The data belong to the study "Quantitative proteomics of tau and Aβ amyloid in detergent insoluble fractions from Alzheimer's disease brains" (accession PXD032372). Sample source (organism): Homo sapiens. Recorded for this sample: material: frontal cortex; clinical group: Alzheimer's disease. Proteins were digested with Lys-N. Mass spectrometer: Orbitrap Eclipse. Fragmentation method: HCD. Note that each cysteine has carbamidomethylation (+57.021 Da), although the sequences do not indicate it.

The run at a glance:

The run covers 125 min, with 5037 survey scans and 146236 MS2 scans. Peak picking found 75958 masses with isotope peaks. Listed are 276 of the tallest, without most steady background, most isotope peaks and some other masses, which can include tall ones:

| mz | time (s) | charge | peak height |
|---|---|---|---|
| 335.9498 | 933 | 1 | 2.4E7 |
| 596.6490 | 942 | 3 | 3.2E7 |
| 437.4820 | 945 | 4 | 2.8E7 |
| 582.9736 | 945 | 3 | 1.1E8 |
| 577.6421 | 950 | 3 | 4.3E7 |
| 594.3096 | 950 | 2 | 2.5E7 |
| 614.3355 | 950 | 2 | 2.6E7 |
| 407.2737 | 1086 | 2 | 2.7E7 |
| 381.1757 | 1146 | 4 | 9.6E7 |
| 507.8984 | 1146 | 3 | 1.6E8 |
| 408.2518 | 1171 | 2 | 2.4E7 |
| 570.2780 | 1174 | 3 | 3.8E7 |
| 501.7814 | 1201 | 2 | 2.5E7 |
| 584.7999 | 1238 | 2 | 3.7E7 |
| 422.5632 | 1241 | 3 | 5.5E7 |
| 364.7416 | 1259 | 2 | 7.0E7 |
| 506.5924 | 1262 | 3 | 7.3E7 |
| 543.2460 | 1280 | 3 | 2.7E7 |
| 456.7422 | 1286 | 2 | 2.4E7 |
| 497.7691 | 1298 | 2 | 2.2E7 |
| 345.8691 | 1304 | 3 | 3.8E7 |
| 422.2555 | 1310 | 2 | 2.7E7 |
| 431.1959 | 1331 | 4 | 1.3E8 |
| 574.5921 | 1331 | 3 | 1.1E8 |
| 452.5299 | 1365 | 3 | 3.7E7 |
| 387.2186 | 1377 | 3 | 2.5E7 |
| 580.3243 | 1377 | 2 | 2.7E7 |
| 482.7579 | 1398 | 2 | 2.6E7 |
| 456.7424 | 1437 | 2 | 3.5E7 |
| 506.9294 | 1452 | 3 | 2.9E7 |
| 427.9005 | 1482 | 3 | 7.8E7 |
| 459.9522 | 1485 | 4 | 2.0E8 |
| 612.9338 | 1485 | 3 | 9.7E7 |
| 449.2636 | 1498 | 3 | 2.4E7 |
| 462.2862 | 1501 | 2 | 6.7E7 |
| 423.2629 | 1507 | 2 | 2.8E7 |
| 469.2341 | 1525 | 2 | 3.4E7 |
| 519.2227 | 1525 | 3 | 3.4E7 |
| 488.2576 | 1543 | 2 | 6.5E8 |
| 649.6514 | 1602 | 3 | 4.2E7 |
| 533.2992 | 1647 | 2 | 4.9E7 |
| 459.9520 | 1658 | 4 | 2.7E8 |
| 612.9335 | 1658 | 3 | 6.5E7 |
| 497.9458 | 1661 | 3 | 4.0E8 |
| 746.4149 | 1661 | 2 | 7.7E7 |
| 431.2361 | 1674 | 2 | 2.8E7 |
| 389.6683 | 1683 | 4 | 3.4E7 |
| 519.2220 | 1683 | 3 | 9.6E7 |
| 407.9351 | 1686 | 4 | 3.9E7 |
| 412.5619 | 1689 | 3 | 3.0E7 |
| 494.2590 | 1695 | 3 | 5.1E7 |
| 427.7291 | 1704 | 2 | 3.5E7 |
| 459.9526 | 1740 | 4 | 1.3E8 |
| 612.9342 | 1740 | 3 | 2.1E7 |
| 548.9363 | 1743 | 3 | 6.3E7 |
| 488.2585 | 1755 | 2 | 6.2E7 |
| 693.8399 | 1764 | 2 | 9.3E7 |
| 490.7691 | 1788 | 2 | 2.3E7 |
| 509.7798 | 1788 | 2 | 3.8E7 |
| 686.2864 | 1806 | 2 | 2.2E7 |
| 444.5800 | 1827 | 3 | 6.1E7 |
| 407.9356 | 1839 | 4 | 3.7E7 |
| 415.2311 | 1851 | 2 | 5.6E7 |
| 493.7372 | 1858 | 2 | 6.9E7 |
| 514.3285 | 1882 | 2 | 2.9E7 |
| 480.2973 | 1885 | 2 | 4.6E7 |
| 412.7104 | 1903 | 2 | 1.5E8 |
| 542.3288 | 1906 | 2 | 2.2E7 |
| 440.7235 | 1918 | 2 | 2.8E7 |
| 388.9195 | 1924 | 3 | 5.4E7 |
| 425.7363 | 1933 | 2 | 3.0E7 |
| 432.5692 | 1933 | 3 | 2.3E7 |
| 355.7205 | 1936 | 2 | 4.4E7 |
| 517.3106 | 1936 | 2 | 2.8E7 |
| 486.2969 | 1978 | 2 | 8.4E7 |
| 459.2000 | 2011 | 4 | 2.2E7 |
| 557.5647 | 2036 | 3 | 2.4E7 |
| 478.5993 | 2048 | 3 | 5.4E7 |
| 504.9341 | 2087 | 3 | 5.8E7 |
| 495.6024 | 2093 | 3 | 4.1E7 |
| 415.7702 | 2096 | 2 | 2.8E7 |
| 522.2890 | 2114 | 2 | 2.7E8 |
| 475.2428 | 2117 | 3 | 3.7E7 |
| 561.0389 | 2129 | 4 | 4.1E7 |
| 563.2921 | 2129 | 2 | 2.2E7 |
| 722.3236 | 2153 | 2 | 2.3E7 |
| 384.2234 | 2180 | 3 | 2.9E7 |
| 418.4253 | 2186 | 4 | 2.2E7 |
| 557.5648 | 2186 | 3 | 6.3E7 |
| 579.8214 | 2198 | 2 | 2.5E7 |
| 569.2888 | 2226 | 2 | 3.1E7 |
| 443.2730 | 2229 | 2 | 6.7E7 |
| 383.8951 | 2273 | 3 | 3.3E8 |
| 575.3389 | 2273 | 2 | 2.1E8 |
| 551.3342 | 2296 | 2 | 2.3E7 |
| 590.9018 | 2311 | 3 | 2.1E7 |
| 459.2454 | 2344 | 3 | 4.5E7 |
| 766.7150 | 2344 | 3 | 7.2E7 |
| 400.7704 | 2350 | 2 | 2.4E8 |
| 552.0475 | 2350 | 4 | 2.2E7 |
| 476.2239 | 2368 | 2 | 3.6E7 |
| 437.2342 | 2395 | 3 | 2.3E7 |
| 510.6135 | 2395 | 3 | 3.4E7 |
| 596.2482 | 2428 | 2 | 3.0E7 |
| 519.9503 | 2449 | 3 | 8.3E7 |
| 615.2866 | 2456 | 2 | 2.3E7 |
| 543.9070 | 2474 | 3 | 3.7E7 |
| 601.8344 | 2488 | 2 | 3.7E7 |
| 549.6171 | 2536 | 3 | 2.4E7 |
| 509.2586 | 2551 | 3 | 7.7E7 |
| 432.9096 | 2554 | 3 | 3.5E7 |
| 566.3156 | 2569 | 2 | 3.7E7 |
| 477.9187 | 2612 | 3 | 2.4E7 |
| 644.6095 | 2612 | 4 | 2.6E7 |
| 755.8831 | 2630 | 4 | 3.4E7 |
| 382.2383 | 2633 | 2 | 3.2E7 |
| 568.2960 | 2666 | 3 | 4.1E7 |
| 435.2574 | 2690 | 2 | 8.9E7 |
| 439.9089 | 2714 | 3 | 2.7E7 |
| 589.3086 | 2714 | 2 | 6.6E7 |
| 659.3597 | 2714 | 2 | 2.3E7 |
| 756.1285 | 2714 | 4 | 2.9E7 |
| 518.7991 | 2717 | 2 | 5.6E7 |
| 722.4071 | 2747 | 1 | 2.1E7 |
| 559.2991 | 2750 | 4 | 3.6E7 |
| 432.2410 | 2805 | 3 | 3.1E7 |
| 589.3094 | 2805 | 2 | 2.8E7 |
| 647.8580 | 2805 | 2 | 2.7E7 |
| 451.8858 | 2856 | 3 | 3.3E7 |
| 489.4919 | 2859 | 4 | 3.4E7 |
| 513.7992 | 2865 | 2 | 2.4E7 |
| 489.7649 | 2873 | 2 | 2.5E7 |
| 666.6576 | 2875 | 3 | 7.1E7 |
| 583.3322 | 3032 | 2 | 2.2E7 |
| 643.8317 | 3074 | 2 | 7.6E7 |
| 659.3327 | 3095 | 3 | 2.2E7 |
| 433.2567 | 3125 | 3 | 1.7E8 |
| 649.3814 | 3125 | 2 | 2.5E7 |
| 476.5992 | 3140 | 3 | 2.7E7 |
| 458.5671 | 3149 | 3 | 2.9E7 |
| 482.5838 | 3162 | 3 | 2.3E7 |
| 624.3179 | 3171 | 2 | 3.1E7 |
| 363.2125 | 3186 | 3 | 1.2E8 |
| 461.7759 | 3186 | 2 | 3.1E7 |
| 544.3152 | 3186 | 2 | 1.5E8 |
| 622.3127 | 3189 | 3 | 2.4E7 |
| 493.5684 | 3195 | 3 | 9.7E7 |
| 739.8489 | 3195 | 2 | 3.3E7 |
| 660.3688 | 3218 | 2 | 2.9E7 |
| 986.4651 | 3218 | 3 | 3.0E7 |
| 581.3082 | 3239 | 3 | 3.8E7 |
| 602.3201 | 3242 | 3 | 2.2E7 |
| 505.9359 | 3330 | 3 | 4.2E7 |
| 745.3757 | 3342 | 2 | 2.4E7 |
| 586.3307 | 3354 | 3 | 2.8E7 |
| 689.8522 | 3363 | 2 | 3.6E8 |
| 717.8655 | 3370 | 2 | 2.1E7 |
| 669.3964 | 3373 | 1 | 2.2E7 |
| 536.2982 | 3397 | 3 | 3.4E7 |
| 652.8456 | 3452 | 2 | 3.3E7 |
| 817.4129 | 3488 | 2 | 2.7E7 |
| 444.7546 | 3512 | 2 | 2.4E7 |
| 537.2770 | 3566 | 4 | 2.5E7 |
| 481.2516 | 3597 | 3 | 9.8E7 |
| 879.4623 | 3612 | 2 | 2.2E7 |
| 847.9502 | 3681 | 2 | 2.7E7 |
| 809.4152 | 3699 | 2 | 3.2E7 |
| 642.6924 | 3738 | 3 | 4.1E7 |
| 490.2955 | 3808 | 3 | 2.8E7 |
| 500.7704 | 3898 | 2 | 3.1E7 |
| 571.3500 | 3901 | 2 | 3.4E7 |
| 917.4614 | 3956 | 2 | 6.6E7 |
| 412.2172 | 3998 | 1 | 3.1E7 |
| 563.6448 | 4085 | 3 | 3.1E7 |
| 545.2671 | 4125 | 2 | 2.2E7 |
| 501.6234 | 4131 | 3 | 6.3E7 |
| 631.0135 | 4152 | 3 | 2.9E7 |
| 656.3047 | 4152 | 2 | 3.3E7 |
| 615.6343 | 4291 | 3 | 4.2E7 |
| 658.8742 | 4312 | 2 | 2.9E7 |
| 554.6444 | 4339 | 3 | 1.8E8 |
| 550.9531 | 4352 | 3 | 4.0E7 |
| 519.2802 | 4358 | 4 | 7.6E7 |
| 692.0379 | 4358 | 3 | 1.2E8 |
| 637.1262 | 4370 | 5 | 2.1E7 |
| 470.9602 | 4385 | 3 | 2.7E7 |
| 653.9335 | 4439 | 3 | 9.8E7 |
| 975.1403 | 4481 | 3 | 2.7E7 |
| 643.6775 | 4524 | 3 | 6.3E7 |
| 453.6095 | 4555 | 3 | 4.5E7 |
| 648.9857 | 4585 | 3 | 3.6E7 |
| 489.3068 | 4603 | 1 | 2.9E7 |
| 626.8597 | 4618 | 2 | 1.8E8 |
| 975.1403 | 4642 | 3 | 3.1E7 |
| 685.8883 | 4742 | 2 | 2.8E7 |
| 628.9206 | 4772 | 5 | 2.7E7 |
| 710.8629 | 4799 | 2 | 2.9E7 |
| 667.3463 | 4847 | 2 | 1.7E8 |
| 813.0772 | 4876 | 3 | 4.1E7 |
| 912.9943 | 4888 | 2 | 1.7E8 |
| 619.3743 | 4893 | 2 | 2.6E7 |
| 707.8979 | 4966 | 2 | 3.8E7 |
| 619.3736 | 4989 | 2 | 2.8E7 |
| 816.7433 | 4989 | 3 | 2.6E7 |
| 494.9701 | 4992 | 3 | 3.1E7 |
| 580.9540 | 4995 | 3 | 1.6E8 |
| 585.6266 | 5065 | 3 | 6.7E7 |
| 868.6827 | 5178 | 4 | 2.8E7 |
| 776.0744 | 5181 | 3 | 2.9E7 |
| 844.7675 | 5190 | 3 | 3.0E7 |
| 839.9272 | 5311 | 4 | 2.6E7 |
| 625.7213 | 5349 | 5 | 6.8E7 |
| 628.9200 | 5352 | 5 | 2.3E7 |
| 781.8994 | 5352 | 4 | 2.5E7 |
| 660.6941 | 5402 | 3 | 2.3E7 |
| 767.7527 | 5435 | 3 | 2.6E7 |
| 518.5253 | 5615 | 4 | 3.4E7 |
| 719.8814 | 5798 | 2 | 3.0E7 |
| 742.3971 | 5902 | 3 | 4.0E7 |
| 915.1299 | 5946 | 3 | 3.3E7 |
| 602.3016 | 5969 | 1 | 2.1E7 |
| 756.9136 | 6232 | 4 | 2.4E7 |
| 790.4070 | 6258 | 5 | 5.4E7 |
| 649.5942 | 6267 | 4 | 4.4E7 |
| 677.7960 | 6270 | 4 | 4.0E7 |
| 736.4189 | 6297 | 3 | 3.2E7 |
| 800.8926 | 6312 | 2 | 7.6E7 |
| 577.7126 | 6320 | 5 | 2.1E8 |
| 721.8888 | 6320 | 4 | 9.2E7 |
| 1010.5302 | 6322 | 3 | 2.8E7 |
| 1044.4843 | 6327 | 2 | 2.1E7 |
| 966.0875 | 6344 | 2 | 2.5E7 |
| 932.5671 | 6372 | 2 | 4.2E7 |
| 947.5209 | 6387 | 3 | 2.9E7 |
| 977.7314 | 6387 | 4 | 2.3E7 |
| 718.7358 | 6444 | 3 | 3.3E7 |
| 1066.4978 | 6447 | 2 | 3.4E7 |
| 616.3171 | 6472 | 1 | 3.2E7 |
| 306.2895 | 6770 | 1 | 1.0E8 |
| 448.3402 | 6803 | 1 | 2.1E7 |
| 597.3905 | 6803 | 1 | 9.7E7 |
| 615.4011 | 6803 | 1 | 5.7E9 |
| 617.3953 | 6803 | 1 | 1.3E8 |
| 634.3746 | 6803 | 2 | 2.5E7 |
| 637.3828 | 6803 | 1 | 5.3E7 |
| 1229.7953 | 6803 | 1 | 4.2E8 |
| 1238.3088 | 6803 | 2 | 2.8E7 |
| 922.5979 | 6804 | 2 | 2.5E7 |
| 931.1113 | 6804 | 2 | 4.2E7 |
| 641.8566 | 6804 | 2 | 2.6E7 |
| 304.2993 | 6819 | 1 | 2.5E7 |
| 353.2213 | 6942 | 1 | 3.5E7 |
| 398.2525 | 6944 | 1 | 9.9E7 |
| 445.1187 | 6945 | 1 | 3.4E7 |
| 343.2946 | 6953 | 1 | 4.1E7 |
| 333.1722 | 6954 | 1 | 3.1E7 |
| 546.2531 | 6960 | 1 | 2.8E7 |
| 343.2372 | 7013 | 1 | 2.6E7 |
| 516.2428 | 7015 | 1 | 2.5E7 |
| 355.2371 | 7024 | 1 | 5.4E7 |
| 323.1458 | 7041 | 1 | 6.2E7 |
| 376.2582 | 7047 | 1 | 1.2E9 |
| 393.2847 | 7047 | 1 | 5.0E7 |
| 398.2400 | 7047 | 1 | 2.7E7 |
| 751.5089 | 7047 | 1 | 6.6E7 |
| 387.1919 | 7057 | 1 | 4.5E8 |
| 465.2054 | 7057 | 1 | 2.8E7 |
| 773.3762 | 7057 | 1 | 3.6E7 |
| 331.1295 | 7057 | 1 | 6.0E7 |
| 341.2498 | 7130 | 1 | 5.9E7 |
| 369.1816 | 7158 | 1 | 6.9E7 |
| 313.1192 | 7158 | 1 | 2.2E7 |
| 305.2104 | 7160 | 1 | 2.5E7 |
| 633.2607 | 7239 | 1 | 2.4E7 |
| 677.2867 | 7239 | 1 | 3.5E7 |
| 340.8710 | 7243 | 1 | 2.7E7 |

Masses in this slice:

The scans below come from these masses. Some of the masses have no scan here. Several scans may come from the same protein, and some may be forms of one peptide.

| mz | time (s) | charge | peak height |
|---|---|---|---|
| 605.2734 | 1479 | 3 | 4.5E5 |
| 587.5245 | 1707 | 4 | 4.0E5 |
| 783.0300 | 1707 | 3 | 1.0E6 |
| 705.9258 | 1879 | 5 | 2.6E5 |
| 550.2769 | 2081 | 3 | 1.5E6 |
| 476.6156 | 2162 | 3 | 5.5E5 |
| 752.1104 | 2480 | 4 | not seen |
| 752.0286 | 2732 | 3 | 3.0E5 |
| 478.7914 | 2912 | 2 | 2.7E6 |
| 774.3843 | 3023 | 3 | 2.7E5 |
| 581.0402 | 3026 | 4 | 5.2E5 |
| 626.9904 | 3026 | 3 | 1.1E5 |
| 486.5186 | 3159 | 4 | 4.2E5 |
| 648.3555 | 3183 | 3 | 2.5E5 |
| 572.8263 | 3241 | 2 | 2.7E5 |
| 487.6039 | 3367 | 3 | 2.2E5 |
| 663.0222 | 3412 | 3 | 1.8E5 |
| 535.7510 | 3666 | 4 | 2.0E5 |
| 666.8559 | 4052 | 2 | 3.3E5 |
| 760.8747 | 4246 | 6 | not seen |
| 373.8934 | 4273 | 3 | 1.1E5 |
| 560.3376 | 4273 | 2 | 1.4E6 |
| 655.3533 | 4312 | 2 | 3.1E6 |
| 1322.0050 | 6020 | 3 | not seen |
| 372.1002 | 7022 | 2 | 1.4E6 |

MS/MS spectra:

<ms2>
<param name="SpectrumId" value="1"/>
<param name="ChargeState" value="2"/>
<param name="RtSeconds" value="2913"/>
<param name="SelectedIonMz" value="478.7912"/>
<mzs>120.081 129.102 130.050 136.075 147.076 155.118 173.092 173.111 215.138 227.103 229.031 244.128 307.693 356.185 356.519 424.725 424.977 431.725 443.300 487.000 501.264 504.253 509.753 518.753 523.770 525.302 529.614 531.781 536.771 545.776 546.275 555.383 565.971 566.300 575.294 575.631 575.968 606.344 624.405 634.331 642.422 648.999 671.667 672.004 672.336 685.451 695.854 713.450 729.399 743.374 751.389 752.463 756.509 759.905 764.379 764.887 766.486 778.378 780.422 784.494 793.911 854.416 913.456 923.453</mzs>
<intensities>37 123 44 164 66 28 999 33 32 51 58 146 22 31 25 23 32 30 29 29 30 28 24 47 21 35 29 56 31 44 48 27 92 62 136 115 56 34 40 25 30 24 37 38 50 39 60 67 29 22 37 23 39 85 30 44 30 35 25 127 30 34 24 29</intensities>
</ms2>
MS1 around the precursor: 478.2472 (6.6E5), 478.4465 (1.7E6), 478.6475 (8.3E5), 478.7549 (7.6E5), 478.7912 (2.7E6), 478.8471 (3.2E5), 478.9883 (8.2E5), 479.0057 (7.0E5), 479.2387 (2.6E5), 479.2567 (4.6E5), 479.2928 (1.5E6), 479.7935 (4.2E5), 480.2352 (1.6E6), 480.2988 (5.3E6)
Marked peaks: y(2) 173.092, y(3) 244.128, y(6) 501.264, b(5) 555.383, b(6) 642.422, b(7) 713.450, b(8) 784.494, b(6)-H2O 624.405, b(8)-H2O 766.486
Best hit: KITLVSAAPG (confidence 99%)

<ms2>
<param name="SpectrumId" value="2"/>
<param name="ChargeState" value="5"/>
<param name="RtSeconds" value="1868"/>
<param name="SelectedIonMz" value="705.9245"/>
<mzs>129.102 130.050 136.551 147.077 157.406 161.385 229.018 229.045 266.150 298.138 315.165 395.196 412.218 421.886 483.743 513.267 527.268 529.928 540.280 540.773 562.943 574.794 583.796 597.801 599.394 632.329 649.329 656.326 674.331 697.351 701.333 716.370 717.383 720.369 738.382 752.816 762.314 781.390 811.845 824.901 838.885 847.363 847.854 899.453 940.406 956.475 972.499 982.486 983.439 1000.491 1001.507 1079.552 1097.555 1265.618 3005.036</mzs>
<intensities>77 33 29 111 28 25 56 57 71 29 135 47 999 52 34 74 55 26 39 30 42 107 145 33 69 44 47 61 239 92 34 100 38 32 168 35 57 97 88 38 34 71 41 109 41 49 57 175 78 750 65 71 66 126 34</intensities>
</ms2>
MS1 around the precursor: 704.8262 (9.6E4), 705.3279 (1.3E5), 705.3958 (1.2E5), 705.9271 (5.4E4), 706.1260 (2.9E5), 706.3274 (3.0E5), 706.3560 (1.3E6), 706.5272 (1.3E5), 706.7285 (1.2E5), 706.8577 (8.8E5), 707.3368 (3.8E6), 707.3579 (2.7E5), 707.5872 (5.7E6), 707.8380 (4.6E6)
Marked peaks: y(12) 2+ 762.314, y(13) 2+ 811.845, y(14) 2+ 847.363, y(17) 2+ 983.439, b(8) 2+ 483.743, b(9) 1079.552, b(9) 2+ 540.280, b(10) 2+ 583.796, b(11) 2+ 632.329, b(11) 3+ 421.886, b(13) 2+ 716.370, y(1)-H2O 130.050, b(10)-H2O 2+ 574.794
Best hit: KREQSHAEISPPAESGQAVEECKEEGEEKQE (confidence 90%)
Likely interfering peptide: KELSSEPQTPPAQ, 2+, precursor 706.36. Ions: y(1) 147.077, y(3) 315.165, y(4) 412.218, y(5) 513.267, b(6) 674.331, y(7) 738.382, b(9) 1000.491

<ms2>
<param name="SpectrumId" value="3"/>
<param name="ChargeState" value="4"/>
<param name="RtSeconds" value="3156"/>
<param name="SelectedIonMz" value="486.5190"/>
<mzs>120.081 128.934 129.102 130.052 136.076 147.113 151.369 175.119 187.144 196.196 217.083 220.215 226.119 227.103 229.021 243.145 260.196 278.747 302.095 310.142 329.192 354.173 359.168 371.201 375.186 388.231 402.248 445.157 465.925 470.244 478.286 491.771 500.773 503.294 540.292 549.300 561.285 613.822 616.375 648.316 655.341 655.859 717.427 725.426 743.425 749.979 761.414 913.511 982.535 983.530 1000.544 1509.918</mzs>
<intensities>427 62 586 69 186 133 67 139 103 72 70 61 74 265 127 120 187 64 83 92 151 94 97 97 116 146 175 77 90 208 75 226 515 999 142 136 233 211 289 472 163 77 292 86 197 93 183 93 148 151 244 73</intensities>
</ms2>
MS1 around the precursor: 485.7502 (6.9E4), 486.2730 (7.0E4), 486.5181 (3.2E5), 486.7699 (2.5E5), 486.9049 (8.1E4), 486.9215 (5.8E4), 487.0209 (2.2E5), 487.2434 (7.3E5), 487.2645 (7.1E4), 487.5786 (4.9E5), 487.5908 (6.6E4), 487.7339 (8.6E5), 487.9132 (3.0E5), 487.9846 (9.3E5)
Marked peaks: y(1) 175.119, y(3) 402.248, y(4) 503.294, y(5) 616.375, y(6) 717.427, b(8) 913.511, b(9) 1000.544, b(9) 2+ 500.773, b(10) 2+ 549.300, b(11) 2+ 613.822, y(4)-H2O 2+ 243.145, b(9)-H2O 982.535, b(9)-NH3 983.530, b(9)-H2O 2+ 491.771, b(10)-H2O 2+ 540.292, b(12)-H2O 2+ 655.341, internal-ES 217.083, internal-PE 227.103
Best hit: KLRLESEGSPETLTNLR (confidence 99%)

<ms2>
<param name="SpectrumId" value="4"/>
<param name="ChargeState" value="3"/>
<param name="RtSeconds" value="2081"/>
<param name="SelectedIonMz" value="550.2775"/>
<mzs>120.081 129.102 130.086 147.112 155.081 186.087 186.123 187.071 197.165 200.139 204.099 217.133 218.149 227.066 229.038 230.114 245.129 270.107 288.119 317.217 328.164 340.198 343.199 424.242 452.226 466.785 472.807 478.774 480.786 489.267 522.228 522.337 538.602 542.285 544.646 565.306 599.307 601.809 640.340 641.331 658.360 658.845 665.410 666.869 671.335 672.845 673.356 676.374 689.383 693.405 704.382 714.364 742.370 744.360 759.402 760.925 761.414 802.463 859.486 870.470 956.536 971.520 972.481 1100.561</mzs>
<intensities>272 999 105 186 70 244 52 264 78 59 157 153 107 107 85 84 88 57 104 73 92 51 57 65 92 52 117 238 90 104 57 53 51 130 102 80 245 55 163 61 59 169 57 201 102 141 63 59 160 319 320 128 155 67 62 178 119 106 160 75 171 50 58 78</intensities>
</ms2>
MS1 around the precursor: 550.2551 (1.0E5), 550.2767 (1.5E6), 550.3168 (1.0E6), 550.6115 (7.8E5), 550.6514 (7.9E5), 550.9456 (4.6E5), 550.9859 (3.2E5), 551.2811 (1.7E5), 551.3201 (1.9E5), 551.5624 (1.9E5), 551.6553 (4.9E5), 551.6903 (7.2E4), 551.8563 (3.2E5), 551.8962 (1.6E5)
Marked peaks: y(2) 204.099, b(3) 343.199, b(6) 671.335, b(7) 742.370, b(8) 870.470, b(9) 971.520, b(10) 1100.561, b(11) 2+ 599.307, b(12) 2+ 672.845, y(2)-H2O 186.087, y(2)-NH3 187.071, y(3)-NH3 288.119, b(13)-H2O 2+ 714.364, immonium F 120.081
Best hit: KVDAQEAKTEPFTQG (confidence 99%)
Likely interfering peptide: KIKGEHPGLSIGDVAK, 3+, precursor 550.32. Ions: y(1) 147.112, y(2) 218.149, y(3) 317.217, y(5) 489.267, y(7) 689.383, b(6) 693.405, y(8) 802.463, y(9) 859.486

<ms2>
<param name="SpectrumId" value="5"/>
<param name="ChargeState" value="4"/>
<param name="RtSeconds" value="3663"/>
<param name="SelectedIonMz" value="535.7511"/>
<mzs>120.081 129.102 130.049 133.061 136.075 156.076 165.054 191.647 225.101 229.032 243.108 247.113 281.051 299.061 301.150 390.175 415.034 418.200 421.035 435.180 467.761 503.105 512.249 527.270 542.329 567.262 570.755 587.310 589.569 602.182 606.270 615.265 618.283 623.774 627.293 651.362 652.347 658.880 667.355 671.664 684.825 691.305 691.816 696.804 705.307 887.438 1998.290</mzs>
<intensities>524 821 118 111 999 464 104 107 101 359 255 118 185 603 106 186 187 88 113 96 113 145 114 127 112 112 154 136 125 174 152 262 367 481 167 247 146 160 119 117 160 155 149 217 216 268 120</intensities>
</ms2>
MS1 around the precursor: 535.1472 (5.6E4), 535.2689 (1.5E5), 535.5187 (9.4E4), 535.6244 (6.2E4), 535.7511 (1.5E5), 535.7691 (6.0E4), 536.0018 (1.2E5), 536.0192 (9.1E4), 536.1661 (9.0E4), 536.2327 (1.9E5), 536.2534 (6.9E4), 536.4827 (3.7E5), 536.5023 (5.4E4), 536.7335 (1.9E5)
Marked peaks: y(1) 156.076, y(2) 243.108, y(3) 390.175, y(5) 618.283, y(11) 2+ 691.305, b(3) 301.150, b(11) 2+ 623.774, b(12) 2+ 705.307, y(2)-H2O 225.101, b(11)-NH3 2+ 615.265, b(12)-NH3 2+ 696.804, immonium F 120.081, immonium Y 136.075
Best hit: KGDSKKDDEENYLDLFSH (confidence 90%)

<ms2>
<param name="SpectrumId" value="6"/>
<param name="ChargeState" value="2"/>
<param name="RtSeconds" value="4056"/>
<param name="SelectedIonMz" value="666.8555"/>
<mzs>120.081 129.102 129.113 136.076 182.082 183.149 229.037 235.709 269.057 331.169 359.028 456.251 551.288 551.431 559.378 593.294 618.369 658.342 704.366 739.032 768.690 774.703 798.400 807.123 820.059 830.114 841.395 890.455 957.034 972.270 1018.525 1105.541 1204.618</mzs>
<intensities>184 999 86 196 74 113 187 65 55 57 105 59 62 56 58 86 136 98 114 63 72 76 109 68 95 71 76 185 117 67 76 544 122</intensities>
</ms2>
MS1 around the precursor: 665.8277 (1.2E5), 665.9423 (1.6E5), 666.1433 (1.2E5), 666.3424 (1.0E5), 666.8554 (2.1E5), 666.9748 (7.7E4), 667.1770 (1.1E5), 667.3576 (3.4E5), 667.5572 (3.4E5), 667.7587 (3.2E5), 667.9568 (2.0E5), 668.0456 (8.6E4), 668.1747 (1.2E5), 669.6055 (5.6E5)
Marked peaks: y(5) 704.366, y(6) 890.455, y(7) 1018.525, y(8) 1105.541, y(9) 1204.618, b(6)-NH3 798.400, precursor-NH3 2+ 658.342, immonium R 129.113
Best hit: KVSQWWERLT (confidence 99%)

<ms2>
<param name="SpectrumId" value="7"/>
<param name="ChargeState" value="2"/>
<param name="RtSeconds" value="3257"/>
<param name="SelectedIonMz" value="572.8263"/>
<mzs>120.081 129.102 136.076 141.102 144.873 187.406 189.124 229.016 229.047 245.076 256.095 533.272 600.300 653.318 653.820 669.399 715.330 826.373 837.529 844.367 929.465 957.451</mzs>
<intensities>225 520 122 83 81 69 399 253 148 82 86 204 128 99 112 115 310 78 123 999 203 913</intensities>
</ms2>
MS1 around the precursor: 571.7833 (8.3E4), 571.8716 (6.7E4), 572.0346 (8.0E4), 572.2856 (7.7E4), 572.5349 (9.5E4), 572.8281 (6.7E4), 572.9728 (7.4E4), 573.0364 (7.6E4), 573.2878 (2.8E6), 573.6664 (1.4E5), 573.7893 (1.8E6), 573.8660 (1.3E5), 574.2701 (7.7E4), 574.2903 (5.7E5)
Marked peaks: none made
Best hit: no reliable match

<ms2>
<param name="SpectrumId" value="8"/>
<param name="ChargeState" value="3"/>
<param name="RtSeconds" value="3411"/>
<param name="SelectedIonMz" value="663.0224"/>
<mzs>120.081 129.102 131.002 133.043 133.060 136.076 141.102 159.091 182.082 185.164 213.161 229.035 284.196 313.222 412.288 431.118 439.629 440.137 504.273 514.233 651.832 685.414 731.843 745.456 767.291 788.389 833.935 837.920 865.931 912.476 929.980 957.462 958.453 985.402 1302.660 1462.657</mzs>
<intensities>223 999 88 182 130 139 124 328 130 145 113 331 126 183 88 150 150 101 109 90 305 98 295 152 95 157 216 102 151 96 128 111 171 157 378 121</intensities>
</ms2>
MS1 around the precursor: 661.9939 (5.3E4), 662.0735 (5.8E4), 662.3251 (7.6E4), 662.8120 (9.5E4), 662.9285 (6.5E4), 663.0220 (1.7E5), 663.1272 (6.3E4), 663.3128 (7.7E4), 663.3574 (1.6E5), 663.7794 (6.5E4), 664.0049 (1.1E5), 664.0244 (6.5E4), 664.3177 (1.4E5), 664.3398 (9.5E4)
Marked peaks: y(4) 504.273, y(6) 745.456, y(11) 1302.660, y(11) 2+ 651.832, y(12) 1462.657, y(12) 2+ 731.843, y(13) 2+ 788.389, y(14) 2+ 837.920, y(16) 2+ 929.980, b(3) 313.222, b(4) 412.288, b(6) 685.414, internal-AIV 284.196, immonium C(cam) 133.043
Best hit: KAIVICPTDEDLKDRTI (confidence 90%)

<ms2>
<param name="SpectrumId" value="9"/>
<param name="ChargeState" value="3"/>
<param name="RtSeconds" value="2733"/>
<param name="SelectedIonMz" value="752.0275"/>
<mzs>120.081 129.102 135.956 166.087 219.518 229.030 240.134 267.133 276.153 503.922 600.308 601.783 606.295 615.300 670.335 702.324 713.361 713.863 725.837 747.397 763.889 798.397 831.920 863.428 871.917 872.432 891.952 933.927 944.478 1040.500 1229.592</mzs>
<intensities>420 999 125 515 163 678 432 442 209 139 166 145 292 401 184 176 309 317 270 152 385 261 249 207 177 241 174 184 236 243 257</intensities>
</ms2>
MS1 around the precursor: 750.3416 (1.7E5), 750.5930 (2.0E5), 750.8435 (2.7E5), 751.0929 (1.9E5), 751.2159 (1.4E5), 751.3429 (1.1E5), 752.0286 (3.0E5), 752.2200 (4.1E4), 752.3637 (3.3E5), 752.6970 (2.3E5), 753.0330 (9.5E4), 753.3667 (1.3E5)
Marked peaks: y(1) 166.087, y(2) 267.133, b(9) 944.478, b(12) 1229.592, b(12) 2+ 615.300, b(14) 2+ 713.361, b(15) 2+ 763.889, b(17) 2+ 871.917, b(2)-H2O 240.134, b(12)-H2O 2+ 606.295, b(16)-H2O 2+ 798.397, b(17)-NH3 2+ 863.428, immonium F 120.081, b(14) 2+ iso1 713.863
Best hit: KEPSKSAESPTSPVTSETGSTF (confidence 90%)

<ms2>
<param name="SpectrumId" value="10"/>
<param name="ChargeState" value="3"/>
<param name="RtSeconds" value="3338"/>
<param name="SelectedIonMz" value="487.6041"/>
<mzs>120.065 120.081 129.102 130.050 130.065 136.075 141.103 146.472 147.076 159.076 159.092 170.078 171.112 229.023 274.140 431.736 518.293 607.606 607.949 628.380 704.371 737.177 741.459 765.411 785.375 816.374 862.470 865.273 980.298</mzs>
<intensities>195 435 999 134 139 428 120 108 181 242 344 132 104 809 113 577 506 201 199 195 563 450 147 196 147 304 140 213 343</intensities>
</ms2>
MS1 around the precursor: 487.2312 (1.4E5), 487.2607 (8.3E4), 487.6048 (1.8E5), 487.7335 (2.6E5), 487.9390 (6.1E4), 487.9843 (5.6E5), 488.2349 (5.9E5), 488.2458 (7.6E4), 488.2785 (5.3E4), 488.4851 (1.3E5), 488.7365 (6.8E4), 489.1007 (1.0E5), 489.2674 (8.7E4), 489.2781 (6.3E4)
Marked peaks: y(1) 120.065, y(4) 518.293, y(5) 704.371, b(2) 2+ 129.102, immonium W 159.092
Best hit: KKVSQWWERLT (confidence 90%)

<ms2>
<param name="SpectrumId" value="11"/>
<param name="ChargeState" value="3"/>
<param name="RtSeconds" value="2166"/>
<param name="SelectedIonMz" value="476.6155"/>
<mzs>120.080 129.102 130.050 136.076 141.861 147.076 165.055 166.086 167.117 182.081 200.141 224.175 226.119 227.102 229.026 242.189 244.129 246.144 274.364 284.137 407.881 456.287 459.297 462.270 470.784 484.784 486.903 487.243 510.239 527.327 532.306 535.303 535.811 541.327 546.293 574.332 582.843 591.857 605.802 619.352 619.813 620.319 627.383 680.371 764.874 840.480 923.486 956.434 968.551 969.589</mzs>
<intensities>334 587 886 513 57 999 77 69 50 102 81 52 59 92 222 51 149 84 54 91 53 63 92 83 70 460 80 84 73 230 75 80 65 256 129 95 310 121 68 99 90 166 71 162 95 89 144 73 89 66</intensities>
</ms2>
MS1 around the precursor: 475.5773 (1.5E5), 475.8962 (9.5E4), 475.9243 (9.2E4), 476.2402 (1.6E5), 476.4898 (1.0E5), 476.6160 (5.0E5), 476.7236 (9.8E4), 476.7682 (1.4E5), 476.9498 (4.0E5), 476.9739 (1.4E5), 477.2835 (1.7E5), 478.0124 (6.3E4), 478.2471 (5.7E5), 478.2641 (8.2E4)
Marked peaks: y(1) 147.076, y(2) 246.144, b(2) 242.189, b(5) 627.383, b(8) 968.551, b(8) 2+ 484.784, b(9) 2+ 541.327, b(10) 2+ 591.857, y(1)-NH3 130.050, b(2)-H2O 224.175, b(10)-H2O 2+ 582.843
Best hit: KLTQRQVNITVQ (confidence 99%)

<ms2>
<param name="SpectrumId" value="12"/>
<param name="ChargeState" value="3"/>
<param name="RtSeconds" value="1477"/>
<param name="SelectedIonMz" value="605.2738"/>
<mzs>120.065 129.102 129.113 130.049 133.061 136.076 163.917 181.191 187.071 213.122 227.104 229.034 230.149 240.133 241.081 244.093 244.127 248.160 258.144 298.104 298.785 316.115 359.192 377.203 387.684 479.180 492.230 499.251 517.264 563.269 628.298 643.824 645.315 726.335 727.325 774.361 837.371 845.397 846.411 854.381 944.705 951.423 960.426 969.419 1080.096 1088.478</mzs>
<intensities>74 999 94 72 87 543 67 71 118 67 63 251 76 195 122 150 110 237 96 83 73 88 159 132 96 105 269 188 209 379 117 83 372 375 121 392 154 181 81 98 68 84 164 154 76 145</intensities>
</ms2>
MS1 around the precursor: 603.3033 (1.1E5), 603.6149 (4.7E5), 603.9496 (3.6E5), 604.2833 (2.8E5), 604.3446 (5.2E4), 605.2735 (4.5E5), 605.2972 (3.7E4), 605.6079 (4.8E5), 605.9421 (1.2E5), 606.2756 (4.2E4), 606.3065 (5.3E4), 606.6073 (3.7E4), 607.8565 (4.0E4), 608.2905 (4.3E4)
Marked peaks: y(1) 120.065, y(2) 248.160, y(3) 377.203, y(4) 492.230, y(5) 563.269, y(6) 726.335, y(7) 854.381, y(8) 969.419, b(2) 230.149, b(3) 359.192, b(5) 517.264, b(6) 645.315, b(7) 774.361, b(7) 2+ 387.684, b(8) 845.397, b(9) 960.426, b(10) 1088.478, y(7)-NH3 837.371, b(2)-NH3 213.122, b(5)-H2O 499.251, b(6)-NH3 628.298, internal-EG 187.071, internal-EK-H2O 240.133, internal-DQ 244.093, internal-EK 258.144, internal-EAD-H2O 298.104, internal-EAD 316.115, internal-YADE 479.180, immonium Y 136.076
Best hit: KTEGTQEADQYADEKT (confidence 99%)

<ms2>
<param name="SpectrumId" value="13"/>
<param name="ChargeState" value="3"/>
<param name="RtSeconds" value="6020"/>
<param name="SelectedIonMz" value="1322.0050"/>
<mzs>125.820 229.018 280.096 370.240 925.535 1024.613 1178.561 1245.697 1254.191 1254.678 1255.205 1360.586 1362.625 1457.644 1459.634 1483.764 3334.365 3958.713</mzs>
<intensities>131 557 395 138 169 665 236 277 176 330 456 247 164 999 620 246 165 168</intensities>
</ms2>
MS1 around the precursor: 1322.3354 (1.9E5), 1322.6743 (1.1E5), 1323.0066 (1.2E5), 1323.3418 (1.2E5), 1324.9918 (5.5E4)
Marked peaks: y(2) 280.096, y(12) 1360.586, y(13) 1457.644, b(3) 370.240, b(8) 925.535, b(9) 1024.613, b(24) 2+ 1254.191, y(22)-H2O 2+ 1178.561
Best hit: KQLLQTVNVPIIDGAKEVSSLEGSPPPCLGQEEAVCT (confidence 60%); alternatively something else (confidence 40%)

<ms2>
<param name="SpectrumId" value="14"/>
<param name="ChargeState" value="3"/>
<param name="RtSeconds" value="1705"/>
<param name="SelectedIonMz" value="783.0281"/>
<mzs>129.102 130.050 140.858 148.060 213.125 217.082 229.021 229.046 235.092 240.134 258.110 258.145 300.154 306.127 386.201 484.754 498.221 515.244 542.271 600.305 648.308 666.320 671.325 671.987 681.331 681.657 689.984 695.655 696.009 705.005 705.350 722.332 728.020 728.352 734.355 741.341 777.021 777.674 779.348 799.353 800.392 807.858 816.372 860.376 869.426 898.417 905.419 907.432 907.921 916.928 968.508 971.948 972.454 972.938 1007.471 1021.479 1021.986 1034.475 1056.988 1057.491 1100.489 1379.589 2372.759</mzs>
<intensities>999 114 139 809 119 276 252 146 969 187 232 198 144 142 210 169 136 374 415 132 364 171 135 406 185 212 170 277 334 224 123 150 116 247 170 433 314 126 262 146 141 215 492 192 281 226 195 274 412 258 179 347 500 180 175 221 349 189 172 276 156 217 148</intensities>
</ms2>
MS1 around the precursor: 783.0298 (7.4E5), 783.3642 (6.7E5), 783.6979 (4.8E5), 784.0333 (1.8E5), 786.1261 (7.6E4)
Marked peaks: y(1) 148.060, y(2) 235.092, y(3) 306.127, y(9) 905.419, y(10) 1034.475, y(13) 1379.589, y(17) 2+ 916.928, b(2) 258.145, b(3) 386.201, b(4) 515.244, b(6) 741.341, b(7) 869.426, b(8) 968.508, b(8) 2+ 484.754, b(9) 2+ 542.271, b(13) 2+ 779.348, b(14) 2+ 807.858, b(16) 2+ 907.432, b(17) 2+ 971.948, b(18) 2+ 1021.479, b(19) 2+ 1056.988, y(1)-H2O 130.050, y(2)-H2O 217.082, y(17)-H2O 2+ 907.921, y(18)-H2O 2+ 972.454, y(18)-NH3 2+ 972.938, b(2)-H2O 240.134, b(4)-NH3 498.221, b(11)-H2O 2+ 648.308, b(14)-NH3 2+ 799.353, b(16)-H2O 2+ 898.417, precursor-H2O 3+ 777.021, internal-EQ 258.110, internal-AEV 300.154, b(18) 2+ iso1 1021.986, b(19) 2+ iso1 1057.491
Best hit: KEQEPEKVDTEEDGKAEVASE (confidence 99%)

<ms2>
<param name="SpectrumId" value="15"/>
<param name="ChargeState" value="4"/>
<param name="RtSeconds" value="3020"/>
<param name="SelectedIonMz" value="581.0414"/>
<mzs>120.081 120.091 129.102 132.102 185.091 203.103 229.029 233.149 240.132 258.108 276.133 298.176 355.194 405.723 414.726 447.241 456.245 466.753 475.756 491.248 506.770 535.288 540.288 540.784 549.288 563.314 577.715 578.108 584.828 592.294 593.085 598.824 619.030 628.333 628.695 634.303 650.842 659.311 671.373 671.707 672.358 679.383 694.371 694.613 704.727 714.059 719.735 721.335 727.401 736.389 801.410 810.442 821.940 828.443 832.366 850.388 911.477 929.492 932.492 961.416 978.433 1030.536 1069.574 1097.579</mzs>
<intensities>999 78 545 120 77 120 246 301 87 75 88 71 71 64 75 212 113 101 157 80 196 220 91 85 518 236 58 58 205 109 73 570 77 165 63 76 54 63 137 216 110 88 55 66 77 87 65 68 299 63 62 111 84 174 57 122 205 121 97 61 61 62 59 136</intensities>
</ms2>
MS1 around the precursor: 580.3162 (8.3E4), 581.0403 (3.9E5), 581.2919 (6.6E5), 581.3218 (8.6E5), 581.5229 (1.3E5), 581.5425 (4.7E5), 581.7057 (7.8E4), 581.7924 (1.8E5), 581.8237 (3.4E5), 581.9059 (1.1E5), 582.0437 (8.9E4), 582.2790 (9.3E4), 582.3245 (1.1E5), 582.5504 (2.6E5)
Marked peaks: y(4) 491.248, y(5) 592.294, y(6) 721.335, y(7) 850.388, y(8) 978.433, b(6) 679.383, b(9) 2+ 475.756, b(10) 1097.579, b(10) 2+ 549.288, b(11) 2+ 598.824, b(12) 2+ 672.358, b(13) 2+ 736.389, y(7)-H2O 832.366, y(8)-NH3 961.416, b(2)-H2O 240.132, b(9)-H2O 932.492, b(9)-H2O 2+ 466.753, b(10)-H2O 2+ 540.288, b(10)-NH3 2+ 540.784, a(10) 1069.574, immonium F 120.081
Best hit: KERPPAPSSFVFQEETKEQS (confidence 90%)

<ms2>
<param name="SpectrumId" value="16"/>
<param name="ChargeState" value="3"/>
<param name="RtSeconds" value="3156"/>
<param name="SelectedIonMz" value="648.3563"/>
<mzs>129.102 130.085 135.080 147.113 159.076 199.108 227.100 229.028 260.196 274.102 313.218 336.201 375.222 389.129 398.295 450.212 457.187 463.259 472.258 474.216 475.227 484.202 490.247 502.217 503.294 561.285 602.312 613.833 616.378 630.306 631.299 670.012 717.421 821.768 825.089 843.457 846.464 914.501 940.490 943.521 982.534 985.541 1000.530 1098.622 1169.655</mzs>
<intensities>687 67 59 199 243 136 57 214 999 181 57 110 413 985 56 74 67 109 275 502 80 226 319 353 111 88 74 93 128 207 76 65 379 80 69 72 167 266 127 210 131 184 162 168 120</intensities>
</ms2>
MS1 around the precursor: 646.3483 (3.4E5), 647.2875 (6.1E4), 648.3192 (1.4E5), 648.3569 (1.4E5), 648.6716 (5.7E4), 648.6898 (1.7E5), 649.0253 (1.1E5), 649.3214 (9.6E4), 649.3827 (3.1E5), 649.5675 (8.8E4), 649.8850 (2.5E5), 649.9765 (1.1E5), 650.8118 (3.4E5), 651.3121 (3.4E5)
Same neutral mass as scan 3, in a different charge state and at about the same time. Shared peaks include that scan's b(9), b(11) 2+, y(4), y(5) and y(6).
Marked peaks: y(4) 503.294, y(5) 616.378, y(6) 717.421, y(7) 846.464, y(8) 943.521, y(8) 2+ 472.258, b(3) 398.295, b(9) 1000.530, b(11) 2+ 613.833, y(8)-H2O 2+ 463.259, b(9)-H2O 982.534
Best hit: KLRLESEGSPETLTNLR (confidence 90%)

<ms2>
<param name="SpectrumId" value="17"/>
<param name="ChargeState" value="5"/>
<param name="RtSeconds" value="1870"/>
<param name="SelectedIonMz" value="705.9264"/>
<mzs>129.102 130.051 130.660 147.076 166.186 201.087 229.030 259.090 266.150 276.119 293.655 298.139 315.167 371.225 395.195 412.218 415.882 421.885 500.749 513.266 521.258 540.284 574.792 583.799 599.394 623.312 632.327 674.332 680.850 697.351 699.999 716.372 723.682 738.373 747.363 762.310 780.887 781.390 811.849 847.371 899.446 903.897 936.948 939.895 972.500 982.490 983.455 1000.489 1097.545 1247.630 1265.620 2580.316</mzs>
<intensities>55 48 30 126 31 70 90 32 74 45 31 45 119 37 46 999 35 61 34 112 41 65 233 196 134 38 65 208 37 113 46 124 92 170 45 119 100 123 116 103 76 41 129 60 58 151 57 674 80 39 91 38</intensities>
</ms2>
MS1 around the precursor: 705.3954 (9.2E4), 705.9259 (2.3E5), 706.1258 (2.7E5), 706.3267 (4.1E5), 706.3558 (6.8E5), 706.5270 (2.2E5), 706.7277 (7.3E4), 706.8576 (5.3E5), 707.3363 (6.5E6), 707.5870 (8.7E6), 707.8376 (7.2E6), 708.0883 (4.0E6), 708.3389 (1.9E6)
Same precursor as scan 2 and at about the same time. The peaks in common include that scan's b(9) 2+, b(10) 2+, b(11) 2+, b(11) 3+, b(13) 2+, y(12) 2+, y(13) 2+ and y(14) 2+.
Marked peaks: y(2) 276.119, y(12) 2+ 762.310, y(13) 2+ 811.849, y(14) 2+ 847.371, y(16) 2+ 939.895, b(5) 2+ 315.167, b(9) 2+ 540.284, b(10) 2+ 583.799, b(11) 2+ 632.327, b(11) 3+ 421.885, b(12) 2+ 680.850, b(13) 2+ 716.372, b(14) 2+ 780.887, y(1)-H2O 130.051, y(2)-NH3 259.090, b(10)-H2O 2+ 574.792, b(11)-H2O 2+ 623.312, internal-PPA 266.150, internal-PAE 298.139, internal-PPAE 395.195, b(14) 2+ iso1 781.390
Best hit: KREQSHAEISPPAESGQAVEECKEEGEEKQE (confidence 90%)
Likely interfering peptide: KELSSEPQTPPAQ, 2+, precursor 706.36. Ions: y(1) 147.076, y(4) 412.218, y(5) 513.266, b(6) 674.332, y(7) 738.373, b(8) 899.446, b(9) 1000.489, b(10) 1097.545

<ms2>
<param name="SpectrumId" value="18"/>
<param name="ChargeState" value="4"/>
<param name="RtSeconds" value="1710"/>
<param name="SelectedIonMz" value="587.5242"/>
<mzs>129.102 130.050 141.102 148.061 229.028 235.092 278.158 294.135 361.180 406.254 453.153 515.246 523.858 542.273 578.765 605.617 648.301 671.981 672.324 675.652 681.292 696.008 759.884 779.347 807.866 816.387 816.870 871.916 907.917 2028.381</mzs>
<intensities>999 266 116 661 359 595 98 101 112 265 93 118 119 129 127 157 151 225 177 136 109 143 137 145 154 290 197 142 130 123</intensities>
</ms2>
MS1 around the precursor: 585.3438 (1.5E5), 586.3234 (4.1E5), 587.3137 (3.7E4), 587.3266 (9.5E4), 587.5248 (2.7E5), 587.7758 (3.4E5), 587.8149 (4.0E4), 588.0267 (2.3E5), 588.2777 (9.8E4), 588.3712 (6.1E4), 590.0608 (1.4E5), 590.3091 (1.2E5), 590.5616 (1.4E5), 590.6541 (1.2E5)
The same neutral mass as scan 14, at another charge and at about the same time. The peaks in common include that scan's b(4), b(9) 2+, b(13) 2+, b(14) 2+, y(1) and y(2).
Marked peaks: y(1) 148.061, y(2) 235.092, b(4) 515.246, b(9) 2+ 542.273, b(13) 2+ 779.347, b(14) 2+ 807.866, b(15) 2+ 871.916, b(17) 3+ 648.301, y(1)-H2O 130.050, y(13)-H2O 2+ 681.292, y(17)-H2O 2+ 907.917
Best hit: KEQEPEKVDTEEDGKAEVASE (confidence 90%)

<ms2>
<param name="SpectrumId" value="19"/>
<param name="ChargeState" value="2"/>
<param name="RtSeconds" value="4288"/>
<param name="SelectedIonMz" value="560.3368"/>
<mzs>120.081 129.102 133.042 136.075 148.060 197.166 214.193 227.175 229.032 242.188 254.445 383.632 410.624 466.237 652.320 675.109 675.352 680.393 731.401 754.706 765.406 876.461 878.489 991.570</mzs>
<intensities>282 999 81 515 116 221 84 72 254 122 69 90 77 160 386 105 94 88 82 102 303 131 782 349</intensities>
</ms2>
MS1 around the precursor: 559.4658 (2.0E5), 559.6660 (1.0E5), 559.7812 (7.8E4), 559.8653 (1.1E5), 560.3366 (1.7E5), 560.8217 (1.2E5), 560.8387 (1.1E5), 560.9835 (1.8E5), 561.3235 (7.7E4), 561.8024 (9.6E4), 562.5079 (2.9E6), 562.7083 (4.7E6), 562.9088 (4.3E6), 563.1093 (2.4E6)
Marked peaks: y(4) 466.237, y(5) 652.320, y(6) 765.406, y(7) 878.489, y(8) 991.570, b(2) 242.188, a(2) 214.193, internal-IL 227.175, immonium F 120.081
Best hit: KILIWSGRF (confidence 99%)

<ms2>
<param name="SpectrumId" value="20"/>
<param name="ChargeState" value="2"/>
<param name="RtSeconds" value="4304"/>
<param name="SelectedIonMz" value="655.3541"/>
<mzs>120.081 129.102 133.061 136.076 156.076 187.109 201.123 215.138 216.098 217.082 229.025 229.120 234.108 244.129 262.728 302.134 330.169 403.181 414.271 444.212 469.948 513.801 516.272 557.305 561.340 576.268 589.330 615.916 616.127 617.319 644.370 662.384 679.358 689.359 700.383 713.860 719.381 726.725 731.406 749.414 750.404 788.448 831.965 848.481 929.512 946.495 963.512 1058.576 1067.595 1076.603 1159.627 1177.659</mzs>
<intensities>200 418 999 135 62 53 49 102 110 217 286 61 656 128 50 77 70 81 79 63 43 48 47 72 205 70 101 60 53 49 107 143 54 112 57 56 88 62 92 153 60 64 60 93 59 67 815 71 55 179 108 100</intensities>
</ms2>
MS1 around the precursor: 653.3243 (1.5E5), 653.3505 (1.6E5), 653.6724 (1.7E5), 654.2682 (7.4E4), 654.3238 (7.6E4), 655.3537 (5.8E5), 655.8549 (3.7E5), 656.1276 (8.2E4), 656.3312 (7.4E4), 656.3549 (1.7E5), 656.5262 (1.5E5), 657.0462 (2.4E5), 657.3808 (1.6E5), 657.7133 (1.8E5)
Marked peaks: y(1) 133.061, y(2) 234.108, b(4) 414.271, b(5) 561.340, b(6) 662.384, b(7) 749.414, b(8) 848.481, b(9) 963.512, b(10) 1076.603, b(11) 1177.659, b(11) 2+ 589.330, y(2)-H2O 216.098, y(2)-NH3 217.082, y(3)-NH3 330.169, y(4)-H2O 444.212, b(6)-H2O 644.370, b(7)-H2O 731.406, b(9)-NH3 946.495, b(10)-H2O 1058.576, b(11)-H2O 1159.627, internal-SV 187.109, internal-DL-CO 201.123, internal-TL 215.138, internal-DL 229.120, internal-SVD 302.134, internal-TSVD 403.181, immonium F 120.081
Best hit: KTLAFTSVDLTN (confidence 99%)

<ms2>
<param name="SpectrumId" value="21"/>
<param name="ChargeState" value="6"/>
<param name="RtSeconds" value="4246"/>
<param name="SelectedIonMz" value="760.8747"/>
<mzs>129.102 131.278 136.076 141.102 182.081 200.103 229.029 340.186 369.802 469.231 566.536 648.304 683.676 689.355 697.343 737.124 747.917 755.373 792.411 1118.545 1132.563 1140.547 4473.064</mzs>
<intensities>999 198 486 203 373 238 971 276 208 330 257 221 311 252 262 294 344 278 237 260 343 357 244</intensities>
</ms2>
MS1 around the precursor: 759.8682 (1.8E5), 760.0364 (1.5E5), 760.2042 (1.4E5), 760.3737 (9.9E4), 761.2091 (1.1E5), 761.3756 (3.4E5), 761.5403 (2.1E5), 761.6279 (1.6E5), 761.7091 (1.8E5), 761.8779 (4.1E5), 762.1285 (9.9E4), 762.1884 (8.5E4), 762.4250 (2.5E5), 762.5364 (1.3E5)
Marked peaks: none made
Best hit: no confident match

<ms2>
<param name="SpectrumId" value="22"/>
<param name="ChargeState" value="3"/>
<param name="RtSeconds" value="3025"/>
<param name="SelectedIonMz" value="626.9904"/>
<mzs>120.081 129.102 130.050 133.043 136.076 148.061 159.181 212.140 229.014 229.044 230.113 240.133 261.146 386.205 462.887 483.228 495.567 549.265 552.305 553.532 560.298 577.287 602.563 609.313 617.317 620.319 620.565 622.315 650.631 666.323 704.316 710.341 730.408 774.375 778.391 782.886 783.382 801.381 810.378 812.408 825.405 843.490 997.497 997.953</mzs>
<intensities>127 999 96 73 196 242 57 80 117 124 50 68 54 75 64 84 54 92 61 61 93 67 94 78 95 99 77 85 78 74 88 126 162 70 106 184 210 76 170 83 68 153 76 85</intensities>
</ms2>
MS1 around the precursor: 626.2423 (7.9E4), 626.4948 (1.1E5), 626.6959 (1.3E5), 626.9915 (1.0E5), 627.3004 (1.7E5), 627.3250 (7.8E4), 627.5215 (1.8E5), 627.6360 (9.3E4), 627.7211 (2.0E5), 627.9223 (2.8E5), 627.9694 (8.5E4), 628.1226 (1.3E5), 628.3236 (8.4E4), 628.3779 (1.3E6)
Marked peaks: y(1) 148.061, y(2) 261.146, y(5) 617.317, y(6) 730.408, y(7) 843.490, y(14) 2+ 782.886, b(9) 2+ 483.228, y(1)-H2O 130.050, y(14)-NH3 2+ 774.375, b(8)-H2O 810.378, y(14) 2+ iso1 783.382
Best hit: KSVPEDDGHALLAERIE (confidence 90%)

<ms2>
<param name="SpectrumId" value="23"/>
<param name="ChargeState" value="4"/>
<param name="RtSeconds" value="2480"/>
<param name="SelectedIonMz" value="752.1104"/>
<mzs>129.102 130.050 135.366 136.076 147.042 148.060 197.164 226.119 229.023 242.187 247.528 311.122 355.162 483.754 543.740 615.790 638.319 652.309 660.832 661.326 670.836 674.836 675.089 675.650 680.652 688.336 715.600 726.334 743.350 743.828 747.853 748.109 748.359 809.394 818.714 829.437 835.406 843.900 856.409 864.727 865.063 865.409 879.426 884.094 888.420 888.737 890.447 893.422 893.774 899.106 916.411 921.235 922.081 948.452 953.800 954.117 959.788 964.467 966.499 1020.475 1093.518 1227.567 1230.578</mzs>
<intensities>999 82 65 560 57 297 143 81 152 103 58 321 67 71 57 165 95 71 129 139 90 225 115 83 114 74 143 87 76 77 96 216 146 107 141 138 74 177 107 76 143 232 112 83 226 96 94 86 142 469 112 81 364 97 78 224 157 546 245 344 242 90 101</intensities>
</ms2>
Marked peaks: y(1) 148.060, y(2) 311.122, y(8) 964.467, y(9) 1093.518, y(10) 1230.578, y(10) 2+ 615.790, y(18) 2+ 1020.475, y(18) 3+ 680.652, y(19) 3+ 726.334, y(23) 3+ 864.727, y(25) 3+ 922.081, y(26) 3+ 959.788, b(2) 242.187, b(8) 829.437, b(9) 966.499, b(9) 2+ 483.754, b(12) 2+ 660.832, b(15) 2+ 809.394, b(17) 2+ 888.420, b(18) 3+ 638.319, b(25) 3+ 899.106, y(1)-H2O 130.050, b(12)-NH3 2+ 652.309, b(16)-H2O 2+ 843.900, b(17)-H2O 2+ 879.426, b(18)-NH3 2+ 948.452, precursor-NH3 4+ 747.853, internal-PQ 226.119, internal-PQE 355.162, immonium Y 136.076, precursor-NH3 4+ iso1 748.109, precursor-NH3 4+ iso2 748.359, y(23) 3+ iso1 865.063
Best hit: KLTASEQAHPQEPAESAHEPRLSAEYE (confidence 90%)

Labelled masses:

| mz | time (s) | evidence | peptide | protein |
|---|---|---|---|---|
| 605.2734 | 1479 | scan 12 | KTEGTQEADQYADEKT | AKAP12 |
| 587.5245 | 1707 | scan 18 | KEQEPEKVDTEEDGKAEVASE | AKAP12 |
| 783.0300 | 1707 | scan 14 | KEQEPEKVDTEEDGKAEVASE | AKAP12 |
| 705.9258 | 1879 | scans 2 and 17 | KREQSHAEISPPAESGQAVEECKEEGEEKQE | AKAP12 |
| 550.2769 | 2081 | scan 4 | KVDAQEAKTEPFTQG | AKAP12 |
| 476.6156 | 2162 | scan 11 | KLTQRQVNITVQ | HACD3 |
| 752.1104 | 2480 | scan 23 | KLTASEQAHPQEPAESAHEPRLSAEYE | AKAP12 |
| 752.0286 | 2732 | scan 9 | KEPSKSAESPTSPVTSETGSTF | AKAP12 |
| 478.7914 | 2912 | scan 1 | KITLVSAAPG | ACOT13 |
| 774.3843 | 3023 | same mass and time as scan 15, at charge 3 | KERPPAPSSFVFQEETKEQS | AKAP12 |
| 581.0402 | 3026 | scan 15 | KERPPAPSSFVFQEETKEQS | AKAP12 |
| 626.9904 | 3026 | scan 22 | KSVPEDDGHALLAERIE | AKAP12 |
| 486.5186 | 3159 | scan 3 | KLRLESEGSPETLTNLR | HACD3 |
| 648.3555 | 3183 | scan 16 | KLRLESEGSPETLTNLR | HACD3 |
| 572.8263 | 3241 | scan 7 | unknown | - |
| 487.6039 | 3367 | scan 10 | KKVSQWWERLT | HACD3 |
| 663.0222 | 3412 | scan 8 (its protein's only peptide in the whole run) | KAIVICPTDEDLKDRTI | HNRNPUL1 (rests on one peptide) |
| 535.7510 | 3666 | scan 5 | KGDSKKDDEENYLDLFSH | KHDRBS1 |
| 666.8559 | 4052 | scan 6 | KVSQWWERLT | HACD3 |
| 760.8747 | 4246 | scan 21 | unknown | - |
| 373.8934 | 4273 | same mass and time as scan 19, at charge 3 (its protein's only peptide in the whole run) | KILIWSGRF | FAM162A (rests on one peptide) |
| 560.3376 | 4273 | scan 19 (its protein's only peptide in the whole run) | KILIWSGRF | FAM162A (rests on one peptide) |
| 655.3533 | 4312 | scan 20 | KTLAFTSVDLTN | ACOT13 |
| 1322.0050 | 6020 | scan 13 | KQLLQTVNVPIIDGAKEVSSLEGSPPPCLGQEEAVCT (uncertain) | AKAP12, if the peptide is right |
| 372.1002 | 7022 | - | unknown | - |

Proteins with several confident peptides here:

- Scans 1 and 20: 2 peptides of Acyl-coenzyme A thioesterase 13 (ACOT13, Q9NPJ3). These scans cover residues 27-36 and 111-122 of its 140 residues.
- Scans 2, 4, 9, 12, 14, 15, 17, 18, 22 and 23: 8 peptides of A-kinase anchor protein 12 (AKAP12, Q02952). These scans cover residues 244-296, 328-375, 1095-1109, 1218-1237, 1260-1275 and 1673-1689 of its 1782 residues. Scan 13 may belong here too.
- Scans 3, 6, 10, 11 and 16: 4 peptides of Very-long-chain (3R)-3-hydroxyacyl-CoA dehydratase 3 (HACD3, Q9P035). These scans cover residues 72-94 and 130-146 of its 362 residues.